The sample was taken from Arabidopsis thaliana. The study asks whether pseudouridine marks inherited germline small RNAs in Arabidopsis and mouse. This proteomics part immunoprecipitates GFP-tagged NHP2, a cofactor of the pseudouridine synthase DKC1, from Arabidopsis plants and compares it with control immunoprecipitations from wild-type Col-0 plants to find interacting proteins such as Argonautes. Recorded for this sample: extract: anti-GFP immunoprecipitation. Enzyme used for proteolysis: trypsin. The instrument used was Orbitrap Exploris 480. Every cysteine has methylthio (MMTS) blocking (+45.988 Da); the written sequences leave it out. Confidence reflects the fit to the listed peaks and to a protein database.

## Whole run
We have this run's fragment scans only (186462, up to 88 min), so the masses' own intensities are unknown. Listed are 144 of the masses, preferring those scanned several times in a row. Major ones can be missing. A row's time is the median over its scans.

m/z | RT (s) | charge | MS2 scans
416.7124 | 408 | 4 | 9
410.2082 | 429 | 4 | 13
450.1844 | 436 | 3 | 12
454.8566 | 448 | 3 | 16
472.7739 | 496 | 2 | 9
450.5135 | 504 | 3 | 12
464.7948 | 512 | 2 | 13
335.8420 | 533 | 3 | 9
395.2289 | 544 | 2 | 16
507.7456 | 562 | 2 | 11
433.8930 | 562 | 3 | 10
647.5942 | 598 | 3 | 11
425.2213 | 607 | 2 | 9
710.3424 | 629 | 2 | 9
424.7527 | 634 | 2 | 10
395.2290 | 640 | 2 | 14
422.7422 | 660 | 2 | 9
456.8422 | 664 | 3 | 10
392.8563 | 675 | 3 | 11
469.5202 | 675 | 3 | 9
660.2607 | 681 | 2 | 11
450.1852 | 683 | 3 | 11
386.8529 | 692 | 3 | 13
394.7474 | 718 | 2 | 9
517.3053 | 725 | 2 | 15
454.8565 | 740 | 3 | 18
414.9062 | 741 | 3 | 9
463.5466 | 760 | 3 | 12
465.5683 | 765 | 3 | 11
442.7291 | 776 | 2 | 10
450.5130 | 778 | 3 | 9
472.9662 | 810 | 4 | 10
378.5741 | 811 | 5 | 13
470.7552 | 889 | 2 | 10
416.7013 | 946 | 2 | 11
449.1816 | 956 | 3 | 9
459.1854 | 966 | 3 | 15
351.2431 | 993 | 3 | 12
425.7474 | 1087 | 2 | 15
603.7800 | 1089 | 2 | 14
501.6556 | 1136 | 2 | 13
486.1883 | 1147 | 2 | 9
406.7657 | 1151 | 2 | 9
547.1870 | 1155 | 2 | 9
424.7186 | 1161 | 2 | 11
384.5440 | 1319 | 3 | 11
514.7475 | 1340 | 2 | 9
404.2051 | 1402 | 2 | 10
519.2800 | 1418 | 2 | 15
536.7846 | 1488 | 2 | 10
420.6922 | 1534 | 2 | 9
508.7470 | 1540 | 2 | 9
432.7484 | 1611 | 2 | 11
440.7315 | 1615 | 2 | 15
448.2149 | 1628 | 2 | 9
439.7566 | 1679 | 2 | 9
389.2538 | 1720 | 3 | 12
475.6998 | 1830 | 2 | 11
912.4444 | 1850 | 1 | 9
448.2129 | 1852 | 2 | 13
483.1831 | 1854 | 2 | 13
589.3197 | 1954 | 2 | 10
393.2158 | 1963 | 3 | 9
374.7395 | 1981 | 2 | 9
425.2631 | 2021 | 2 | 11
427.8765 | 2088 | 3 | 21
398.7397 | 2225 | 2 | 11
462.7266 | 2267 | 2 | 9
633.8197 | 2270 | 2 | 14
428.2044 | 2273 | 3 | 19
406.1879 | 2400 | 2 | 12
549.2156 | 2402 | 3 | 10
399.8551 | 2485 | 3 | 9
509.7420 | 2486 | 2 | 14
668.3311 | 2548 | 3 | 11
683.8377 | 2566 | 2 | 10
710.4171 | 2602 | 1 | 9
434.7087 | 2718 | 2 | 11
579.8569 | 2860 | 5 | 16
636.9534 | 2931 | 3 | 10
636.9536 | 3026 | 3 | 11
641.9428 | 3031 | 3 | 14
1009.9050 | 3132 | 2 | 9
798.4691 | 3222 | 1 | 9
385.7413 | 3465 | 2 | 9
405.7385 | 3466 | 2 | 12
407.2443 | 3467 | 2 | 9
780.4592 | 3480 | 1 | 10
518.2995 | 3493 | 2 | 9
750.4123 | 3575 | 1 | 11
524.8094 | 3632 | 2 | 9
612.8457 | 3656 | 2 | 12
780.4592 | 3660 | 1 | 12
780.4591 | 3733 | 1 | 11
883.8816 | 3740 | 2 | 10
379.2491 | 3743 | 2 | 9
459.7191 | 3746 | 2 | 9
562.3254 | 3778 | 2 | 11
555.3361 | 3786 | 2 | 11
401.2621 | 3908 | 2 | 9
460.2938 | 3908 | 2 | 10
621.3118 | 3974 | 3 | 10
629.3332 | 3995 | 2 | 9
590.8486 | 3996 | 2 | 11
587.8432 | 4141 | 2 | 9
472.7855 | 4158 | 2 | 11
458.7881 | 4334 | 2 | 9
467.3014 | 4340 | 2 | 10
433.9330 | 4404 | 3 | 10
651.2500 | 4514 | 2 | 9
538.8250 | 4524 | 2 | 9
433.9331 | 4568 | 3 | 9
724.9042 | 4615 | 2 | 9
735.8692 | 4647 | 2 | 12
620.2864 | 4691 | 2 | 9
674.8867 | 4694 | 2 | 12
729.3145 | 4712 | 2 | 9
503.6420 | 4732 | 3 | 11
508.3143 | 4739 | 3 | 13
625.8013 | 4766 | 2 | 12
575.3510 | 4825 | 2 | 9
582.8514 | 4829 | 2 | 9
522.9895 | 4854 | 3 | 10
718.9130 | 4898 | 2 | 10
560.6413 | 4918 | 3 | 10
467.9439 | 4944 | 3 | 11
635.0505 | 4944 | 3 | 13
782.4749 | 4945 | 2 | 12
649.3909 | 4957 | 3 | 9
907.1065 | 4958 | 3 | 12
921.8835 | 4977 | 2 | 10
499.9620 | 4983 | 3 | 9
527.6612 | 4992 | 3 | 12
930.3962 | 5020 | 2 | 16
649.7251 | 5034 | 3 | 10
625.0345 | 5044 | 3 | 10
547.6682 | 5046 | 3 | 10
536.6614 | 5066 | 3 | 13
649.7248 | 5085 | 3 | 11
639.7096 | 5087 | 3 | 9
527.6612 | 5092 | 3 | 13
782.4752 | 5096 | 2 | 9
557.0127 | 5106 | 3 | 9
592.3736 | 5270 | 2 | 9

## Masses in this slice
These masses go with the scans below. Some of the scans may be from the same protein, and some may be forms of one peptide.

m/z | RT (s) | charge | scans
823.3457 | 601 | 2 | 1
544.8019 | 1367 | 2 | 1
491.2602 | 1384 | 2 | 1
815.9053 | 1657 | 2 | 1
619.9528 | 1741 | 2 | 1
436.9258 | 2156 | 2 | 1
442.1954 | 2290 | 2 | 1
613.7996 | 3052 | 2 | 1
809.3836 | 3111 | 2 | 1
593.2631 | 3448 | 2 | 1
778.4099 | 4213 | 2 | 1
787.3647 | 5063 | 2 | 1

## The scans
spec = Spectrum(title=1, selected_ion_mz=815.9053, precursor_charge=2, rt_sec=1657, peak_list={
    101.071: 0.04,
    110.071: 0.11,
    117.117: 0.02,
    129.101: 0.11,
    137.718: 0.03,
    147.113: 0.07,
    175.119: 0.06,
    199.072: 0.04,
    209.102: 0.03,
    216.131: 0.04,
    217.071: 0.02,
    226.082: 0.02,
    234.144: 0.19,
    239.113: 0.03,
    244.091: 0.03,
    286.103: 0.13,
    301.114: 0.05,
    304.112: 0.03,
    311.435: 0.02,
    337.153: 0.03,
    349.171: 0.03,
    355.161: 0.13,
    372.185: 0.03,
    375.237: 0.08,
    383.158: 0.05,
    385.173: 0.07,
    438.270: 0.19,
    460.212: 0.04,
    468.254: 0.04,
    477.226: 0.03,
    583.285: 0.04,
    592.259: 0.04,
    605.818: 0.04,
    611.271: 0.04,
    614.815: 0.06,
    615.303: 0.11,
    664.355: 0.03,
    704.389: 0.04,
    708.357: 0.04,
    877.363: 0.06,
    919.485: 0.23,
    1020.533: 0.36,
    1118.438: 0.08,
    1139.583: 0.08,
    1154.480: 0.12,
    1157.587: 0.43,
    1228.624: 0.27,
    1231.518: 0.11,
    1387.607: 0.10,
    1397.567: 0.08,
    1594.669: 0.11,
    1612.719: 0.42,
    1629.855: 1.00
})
Peptide call: DTSVAHTSQTIDSLR - high
From: Alanine-tRNA ligase (At2g45060, Q94AZ5)
Explained peaks: imm. Q 101.071 | imm. H 110.071 | y1 175.119 | b2-H2O 199.072 | b3-H2O 286.103 | b3 304.112 | y3 375.237 | b4-H2O 385.173 | a6 583.285 | y11-H2O++ 605.818 | b6 611.271 | y11++ 614.815 | y12++ 664.355 | y6 704.389 | y8 919.485 | y9 1020.533 | y10-H2O 1139.583 | y10 1157.587 | y11 1228.624

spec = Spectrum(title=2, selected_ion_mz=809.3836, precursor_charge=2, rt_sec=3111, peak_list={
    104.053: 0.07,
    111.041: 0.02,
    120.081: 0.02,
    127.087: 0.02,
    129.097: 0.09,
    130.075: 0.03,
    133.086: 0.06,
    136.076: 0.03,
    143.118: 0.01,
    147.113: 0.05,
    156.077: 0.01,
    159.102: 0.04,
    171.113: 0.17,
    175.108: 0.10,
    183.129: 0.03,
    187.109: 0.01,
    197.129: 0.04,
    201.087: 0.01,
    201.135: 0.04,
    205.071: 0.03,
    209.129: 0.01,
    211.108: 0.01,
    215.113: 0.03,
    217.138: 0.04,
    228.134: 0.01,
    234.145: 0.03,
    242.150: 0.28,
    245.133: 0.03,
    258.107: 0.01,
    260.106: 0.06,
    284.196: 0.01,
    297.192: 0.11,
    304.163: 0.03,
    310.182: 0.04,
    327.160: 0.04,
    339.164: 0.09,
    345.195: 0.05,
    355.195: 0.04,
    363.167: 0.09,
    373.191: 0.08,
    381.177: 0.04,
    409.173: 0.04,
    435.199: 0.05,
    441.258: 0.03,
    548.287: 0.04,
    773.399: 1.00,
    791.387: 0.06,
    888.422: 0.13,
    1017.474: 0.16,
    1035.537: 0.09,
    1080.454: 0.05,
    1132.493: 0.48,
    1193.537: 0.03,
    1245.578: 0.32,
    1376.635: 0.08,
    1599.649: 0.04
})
Peptide call: LGAMLDEDPQLMER - high
From: Phragmoplastin DRP1C (DRP1C, Q8LF21)
Explained peaks: imm. M 104.053 | a2 143.118 | b2 171.113 | internal ML-CO 217.138 | b3 242.150 | internal ML 245.133 | internal GAM 260.106 | y2 304.163 | a4 345.195 | b4 373.191 | y3 435.199 | y4 548.287 | y6 773.399 | y7 888.422 | y8 1017.474 | y9 1132.493 | y10 1245.578

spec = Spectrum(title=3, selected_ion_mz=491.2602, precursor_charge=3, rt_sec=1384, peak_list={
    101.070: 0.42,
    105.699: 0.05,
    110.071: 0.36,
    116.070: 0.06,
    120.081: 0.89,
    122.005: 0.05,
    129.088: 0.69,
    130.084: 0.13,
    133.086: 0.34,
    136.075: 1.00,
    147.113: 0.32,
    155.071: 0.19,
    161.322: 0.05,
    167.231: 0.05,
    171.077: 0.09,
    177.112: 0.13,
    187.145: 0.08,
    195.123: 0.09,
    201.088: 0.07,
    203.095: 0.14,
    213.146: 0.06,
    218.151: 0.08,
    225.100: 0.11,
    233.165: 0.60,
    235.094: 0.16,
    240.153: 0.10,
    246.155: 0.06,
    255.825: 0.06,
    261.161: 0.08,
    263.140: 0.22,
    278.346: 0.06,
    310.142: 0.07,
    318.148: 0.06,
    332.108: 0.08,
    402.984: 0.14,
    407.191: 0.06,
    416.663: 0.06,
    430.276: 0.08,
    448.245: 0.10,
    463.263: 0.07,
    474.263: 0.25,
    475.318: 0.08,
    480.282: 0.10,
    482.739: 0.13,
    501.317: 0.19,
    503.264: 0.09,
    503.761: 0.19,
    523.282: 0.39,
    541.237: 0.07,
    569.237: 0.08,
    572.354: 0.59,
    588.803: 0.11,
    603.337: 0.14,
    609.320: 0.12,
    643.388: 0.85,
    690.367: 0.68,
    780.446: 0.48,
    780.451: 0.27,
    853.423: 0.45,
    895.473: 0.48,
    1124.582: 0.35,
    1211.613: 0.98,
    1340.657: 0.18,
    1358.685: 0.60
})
Peptide call: IFSTQDHAAAAIAR - high
From: Adenosylhomocysteinase 1 (SAHH1, O23255) (or a close relative)
Explained peaks: imm. Q 101.070 | imm. H 110.071 | imm. F 120.081 | a2 233.165 | y2 246.155 | b2 261.161 | y4 430.276 | y9++ 448.245 | y5 501.317 | y10-H2O++ 503.264 | y10-NH3++ 503.761 | y6 572.354 | y7 643.388 | y8 780.446 | y9 895.473 | y11 1124.582 | y12 1211.613 | y13-H2O 1340.657 | y13 1358.685

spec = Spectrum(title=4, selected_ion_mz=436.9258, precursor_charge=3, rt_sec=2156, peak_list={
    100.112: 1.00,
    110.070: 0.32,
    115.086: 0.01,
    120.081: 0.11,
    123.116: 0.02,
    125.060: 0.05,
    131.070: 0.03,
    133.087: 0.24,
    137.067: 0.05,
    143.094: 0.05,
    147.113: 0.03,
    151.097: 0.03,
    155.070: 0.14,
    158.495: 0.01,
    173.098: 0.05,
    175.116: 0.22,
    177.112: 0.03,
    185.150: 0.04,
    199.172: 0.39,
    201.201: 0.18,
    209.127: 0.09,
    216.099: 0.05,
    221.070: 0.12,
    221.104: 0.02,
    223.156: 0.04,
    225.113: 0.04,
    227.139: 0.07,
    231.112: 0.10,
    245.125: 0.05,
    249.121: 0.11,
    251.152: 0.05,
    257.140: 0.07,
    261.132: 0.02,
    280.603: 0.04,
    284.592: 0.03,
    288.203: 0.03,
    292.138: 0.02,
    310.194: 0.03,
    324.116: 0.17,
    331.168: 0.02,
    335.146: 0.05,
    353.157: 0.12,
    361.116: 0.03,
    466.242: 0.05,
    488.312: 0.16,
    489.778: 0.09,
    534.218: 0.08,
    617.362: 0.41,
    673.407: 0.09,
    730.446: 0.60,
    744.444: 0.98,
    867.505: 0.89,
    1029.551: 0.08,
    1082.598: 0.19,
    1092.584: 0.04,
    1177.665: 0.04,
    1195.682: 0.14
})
Peptide call: LLSQHLETVIR - high
From: Phragmoplastin DRP1C (DRP1C, Q8LF21)
Explained peaks: imm. H 110.070 | y1 175.116 | y2 288.203 | internal SQH-H2O 335.146 | internal SQH 353.157 | internal LSQH 466.242 | y5 617.362 | y6 730.446 | y7 867.505 | y9 1082.598 | y10-H2O 1177.665 | y10 1195.682

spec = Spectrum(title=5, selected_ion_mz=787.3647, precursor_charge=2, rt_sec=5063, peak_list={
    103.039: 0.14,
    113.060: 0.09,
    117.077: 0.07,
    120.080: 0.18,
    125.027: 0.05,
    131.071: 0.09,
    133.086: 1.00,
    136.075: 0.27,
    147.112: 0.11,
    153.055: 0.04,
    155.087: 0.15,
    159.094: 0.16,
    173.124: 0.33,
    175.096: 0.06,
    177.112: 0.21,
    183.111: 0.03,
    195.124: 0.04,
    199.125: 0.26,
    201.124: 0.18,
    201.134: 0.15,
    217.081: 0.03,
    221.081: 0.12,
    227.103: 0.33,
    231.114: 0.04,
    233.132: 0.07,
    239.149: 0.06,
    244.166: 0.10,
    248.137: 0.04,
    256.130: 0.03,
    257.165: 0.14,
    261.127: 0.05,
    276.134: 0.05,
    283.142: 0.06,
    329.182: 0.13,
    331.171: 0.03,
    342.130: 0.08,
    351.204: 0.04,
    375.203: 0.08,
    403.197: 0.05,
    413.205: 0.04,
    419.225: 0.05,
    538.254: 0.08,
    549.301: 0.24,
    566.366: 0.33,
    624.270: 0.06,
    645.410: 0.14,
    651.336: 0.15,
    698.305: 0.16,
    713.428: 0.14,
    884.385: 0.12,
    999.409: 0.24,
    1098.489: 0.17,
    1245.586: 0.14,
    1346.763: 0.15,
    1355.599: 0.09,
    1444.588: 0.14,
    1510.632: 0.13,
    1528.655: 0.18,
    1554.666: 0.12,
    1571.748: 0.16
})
Peptide call: TVQFVDWCPTGFK - high
From: Tubulin alpha-5 chain (TUBA5, B9DHQ0)
Explained peaks: imm. F 120.080 | y1 147.112 | imm. W 159.094 | b2-H2O 183.111 | b2 201.124 | internal PTG 256.130 | b3 329.182 | y3 351.204 | internal VQF 375.203 | internal PTGF 403.197 | y5 549.301 | y6 698.305 | y7 884.385 | y8 999.409 | y9 1098.489 | y11-H2O 1355.599

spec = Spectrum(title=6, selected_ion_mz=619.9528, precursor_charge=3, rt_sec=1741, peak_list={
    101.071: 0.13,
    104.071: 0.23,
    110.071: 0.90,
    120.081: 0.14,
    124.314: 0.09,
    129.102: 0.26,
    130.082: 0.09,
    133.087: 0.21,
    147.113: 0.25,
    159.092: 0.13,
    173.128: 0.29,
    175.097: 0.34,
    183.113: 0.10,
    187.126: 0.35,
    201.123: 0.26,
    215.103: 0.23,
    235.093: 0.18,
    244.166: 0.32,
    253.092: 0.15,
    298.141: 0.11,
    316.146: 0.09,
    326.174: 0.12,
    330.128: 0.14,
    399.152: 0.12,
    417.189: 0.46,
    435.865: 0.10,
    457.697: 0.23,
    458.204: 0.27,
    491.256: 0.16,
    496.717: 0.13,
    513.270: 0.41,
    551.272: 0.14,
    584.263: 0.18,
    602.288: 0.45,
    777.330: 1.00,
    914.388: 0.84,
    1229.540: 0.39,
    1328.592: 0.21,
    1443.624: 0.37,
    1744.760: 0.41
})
Peptide call: ISDVDVSDIHGGMDQNR - high
From: DEAD-box ATP-dependent RNA helicase 51 (RH51, Q9LIH9)
Explained peaks: imm. Q 101.071 | imm. H 110.071 | a2 173.128 | b2-H2O 183.113 | b2 201.123 | internal DV 215.103 | b3-H2O 298.141 | b3 316.146 | internal DVD 330.128 | y8++ 457.697 | y7 777.330 | y8 914.388 | y11 1229.540 | y12 1328.592 | y13 1443.624 | y16 1744.760

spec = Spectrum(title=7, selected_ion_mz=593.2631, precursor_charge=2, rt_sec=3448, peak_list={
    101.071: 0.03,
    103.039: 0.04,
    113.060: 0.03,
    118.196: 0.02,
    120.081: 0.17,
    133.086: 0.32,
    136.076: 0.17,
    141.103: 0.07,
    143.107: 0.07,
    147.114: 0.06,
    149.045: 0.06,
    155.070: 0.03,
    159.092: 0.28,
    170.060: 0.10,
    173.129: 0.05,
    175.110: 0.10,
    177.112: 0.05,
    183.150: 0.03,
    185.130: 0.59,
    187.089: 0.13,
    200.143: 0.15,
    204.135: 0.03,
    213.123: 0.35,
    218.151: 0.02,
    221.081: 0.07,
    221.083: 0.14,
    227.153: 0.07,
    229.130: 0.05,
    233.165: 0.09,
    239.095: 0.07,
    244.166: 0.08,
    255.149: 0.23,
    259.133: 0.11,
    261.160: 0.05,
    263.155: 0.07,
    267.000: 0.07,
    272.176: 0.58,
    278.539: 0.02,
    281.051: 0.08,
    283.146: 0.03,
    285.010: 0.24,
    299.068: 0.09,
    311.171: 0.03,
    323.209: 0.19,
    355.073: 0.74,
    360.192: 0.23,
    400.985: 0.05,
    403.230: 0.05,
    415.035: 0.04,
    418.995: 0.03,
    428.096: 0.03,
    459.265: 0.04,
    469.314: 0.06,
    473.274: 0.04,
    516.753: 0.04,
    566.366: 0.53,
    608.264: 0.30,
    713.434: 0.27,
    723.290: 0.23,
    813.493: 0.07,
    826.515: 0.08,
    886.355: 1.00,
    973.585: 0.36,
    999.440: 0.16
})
Peptide call: WIYDCVNAR - high
From: Pescadillo homolog (PES, Q9LYK7)
Explained peaks: imm. Y 136.076 | imm. W 159.092 | y2-NH3 229.130 | a2 272.176 | internal YDC 428.096 | y4 459.265 | y5 608.264 | y6 723.290 | y7 886.355 | y8 999.440

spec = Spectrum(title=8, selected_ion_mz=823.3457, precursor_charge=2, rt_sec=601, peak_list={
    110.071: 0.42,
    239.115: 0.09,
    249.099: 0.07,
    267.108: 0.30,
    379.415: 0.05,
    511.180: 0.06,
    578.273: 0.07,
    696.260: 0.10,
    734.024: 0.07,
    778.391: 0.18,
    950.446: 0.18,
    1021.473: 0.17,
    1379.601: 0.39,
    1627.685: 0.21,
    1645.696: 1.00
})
Peptide call: HEDENAGDTVMGQSR - fairly high
From: KRR1 family protein (At3g24080, F4J5D3)
Explained peaks: imm. H 110.071 | a2 239.115 | b2-H2O 249.099 | b2 267.108 | b4 511.180 | y5 578.273 | b6 696.260 | y7 778.391 | y9 950.446 | y10 1021.473 | y13 1379.601 | p 1645.696

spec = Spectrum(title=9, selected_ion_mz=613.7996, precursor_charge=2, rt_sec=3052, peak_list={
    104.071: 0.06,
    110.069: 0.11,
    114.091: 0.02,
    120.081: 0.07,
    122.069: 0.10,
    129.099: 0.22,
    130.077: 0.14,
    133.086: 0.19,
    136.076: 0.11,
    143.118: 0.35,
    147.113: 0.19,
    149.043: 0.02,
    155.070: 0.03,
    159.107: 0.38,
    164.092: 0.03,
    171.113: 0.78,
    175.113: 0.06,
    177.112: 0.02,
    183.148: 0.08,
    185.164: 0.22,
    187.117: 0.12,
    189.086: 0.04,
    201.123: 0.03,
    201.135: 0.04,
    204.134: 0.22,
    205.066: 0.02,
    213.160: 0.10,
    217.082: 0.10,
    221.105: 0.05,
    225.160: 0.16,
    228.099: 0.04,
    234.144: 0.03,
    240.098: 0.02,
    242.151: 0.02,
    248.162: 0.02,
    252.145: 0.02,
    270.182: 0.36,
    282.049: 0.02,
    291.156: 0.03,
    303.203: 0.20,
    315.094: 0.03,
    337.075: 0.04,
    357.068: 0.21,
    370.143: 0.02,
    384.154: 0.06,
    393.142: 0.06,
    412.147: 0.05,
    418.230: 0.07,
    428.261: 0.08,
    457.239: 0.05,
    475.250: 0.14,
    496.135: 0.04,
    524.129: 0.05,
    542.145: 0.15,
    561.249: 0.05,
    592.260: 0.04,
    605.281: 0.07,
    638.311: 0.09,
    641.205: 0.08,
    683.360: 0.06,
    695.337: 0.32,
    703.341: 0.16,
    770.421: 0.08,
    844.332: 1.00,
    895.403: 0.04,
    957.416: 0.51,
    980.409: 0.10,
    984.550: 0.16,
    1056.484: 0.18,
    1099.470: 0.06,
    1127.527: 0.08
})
Peptide call: VAVICGYGDVGK - high
From: Adenosylhomocysteinase 1 (SAHH1, O23255) (or a close relative)
Explained peaks: imm. Y 136.076 | a2 143.118 | y1 147.113 | b2 171.113 | internal VI-CO 185.164 | y2 204.134 | internal VI 213.160 | b3 270.182 | y3 303.203 | internal GYGD 393.142 | y4 418.230 | y5-H2O 457.239 | y5 475.250 | p-NH3++ 605.281 | y6 638.311 | y7 695.337 | y8 844.332 | y9 957.416 | y10 1056.484 | y11 1127.527

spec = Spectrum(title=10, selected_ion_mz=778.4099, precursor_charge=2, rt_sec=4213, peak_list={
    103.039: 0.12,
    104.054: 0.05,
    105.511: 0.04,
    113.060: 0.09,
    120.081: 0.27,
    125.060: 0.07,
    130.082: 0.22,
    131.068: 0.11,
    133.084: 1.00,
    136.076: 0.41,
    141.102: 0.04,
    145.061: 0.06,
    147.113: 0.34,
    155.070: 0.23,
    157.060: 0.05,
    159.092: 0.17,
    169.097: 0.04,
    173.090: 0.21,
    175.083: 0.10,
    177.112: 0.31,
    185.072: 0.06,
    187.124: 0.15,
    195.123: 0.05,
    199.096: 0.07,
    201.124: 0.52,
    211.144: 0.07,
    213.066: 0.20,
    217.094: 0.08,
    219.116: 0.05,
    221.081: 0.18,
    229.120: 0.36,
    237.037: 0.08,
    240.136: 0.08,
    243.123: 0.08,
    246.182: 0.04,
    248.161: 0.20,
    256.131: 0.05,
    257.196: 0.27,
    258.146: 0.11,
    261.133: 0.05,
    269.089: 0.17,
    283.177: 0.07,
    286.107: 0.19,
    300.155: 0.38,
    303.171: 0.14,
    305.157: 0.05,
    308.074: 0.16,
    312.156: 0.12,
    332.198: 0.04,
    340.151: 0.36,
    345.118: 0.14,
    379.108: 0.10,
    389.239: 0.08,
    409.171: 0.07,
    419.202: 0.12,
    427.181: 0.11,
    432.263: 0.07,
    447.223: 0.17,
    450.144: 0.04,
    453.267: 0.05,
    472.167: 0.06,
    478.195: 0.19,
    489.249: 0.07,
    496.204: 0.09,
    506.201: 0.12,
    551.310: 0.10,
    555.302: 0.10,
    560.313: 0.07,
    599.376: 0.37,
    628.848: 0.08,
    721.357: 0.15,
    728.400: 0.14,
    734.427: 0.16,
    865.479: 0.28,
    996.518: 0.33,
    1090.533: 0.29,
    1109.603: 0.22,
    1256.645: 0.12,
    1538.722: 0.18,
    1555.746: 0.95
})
Peptide call: DIAFLMHEPLLEK - high
From: Pescadillo homolog (PES, Q9LYK7)
Explained peaks: imm. M 104.054 | imm. F 120.081 | y1 147.113 | a2 201.124 | b2 229.120 | y2-H2O 258.146 | b3 300.155 | internal IAF 332.198 | y3 389.239 | b4 447.223 | y9++ 555.302 | b5 560.313 | y5 599.376 | y7 865.479 | y8 996.518 | y9 1109.603

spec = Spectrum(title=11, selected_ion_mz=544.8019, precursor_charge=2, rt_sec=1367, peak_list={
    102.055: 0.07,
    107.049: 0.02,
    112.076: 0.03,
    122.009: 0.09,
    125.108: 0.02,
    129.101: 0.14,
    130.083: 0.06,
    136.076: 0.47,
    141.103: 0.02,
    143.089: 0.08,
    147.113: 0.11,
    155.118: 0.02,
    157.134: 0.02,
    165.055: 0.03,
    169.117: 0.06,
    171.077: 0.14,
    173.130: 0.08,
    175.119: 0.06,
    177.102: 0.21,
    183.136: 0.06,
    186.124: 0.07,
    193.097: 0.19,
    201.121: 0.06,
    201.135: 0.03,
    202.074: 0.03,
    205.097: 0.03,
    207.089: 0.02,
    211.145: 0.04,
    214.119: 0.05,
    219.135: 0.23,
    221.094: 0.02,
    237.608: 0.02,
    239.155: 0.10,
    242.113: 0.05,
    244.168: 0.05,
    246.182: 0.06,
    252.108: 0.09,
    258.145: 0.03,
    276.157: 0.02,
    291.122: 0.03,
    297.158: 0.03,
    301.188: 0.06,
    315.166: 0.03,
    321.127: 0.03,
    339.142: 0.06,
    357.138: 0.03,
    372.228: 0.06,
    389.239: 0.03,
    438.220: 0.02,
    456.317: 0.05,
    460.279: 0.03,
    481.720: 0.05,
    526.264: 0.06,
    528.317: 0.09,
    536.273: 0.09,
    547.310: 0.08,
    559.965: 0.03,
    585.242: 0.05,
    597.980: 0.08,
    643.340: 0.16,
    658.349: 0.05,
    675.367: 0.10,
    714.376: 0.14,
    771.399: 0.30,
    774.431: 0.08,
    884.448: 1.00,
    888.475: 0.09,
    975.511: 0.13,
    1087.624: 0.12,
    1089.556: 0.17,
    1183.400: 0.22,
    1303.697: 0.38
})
Peptide call: LSNVQSALEK - fairly high
From: DEAD-box ATP-dependent RNA helicase 51 (RH51, Q9LIH9)
Explained peaks: imm. E 102.055 | y1-H2O 129.101 | y1 147.113 | a2 173.130 | b2 201.121 | y2-H2O 258.145 | y2 276.157 | b3-H2O 297.158 | b3 315.166 | y3 389.239 | y4 460.279 | y5 547.310 | y6-NH3 658.349 | y6 675.367 | y7 774.431 | y8 888.475 | y9 975.511

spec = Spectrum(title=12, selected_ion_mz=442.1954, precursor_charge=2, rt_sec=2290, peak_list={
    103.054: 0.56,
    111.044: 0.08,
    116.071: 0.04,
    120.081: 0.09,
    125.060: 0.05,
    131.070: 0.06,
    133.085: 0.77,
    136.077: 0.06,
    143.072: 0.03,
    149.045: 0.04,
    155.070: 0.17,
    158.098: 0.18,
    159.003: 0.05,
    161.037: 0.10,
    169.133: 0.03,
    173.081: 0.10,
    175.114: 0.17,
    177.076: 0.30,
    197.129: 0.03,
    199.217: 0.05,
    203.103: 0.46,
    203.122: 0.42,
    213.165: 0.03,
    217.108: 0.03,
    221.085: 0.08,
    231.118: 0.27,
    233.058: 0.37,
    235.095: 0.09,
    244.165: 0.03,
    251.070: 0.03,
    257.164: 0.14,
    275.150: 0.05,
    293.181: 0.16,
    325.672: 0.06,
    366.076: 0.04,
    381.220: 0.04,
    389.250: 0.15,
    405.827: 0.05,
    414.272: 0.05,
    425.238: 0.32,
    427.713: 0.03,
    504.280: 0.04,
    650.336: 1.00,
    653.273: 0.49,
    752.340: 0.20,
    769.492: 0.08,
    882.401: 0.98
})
Peptide call: MVCDTLR - fairly high
From: Phragmoplastin DRP1C (DRP1C, Q8LF21)
Explained peaks: a2 203.122 | b2 231.118 | y3 389.250 | y4 504.280 | y5 653.273 | y6 752.340

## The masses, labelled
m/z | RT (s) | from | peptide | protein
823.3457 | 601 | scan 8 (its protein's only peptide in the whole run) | HEDENAGDTVMGQSR | KRR1 family protein (F4J5D3) (rests on one peptide)
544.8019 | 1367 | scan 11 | LSNVQSALEK | RH51
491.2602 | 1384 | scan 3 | IFSTQDHAAAAIAR | SAHH1 (or a close relative)
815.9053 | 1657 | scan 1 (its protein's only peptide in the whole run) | DTSVAHTSQTIDSLR | Alanine-tRNA ligase (Q94AZ5) (rests on one peptide)
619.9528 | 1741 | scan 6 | ISDVDVSDIHGGMDQNR | RH51
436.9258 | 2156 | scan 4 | LLSQHLETVIR | DRP1C
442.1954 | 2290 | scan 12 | MVCDTLR | DRP1C
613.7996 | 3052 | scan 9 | VAVICGYGDVGK | SAHH1 (or a close relative)
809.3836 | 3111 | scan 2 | LGAMLDEDPQLMER | DRP1C
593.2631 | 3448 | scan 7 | WIYDCVNAR | PES
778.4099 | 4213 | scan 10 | DIAFLMHEPLLEK | PES
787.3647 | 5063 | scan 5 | TVQFVDWCPTGFK | TUBA5

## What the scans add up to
- Scans 2, 4 and 12: 3 peptides of Phragmoplastin DRP1C (DRP1C, Q8LF21). These scans cover residues 287-297, 536-542 and 577-590 of its 614 residues.
- Scans 3 and 9: 2 peptides of Adenosylhomocysteinase 1 (SAHH1, O23255). These scans cover residues 88-101 and 264-275 of its 485 residues. Each could also come from a close relative.
- Scans 6 and 11: 2 peptides of DEAD-box ATP-dependent RNA helicase 51 (RH51, Q9LIH9). These scans cover residues 356-372 and 467-476 of its 568 residues.
- Scans 7 and 10: 2 peptides of Pescadillo homolog (PES, Q9LYK7). These scans cover residues 66-78 and 404-412 of its 590 residues.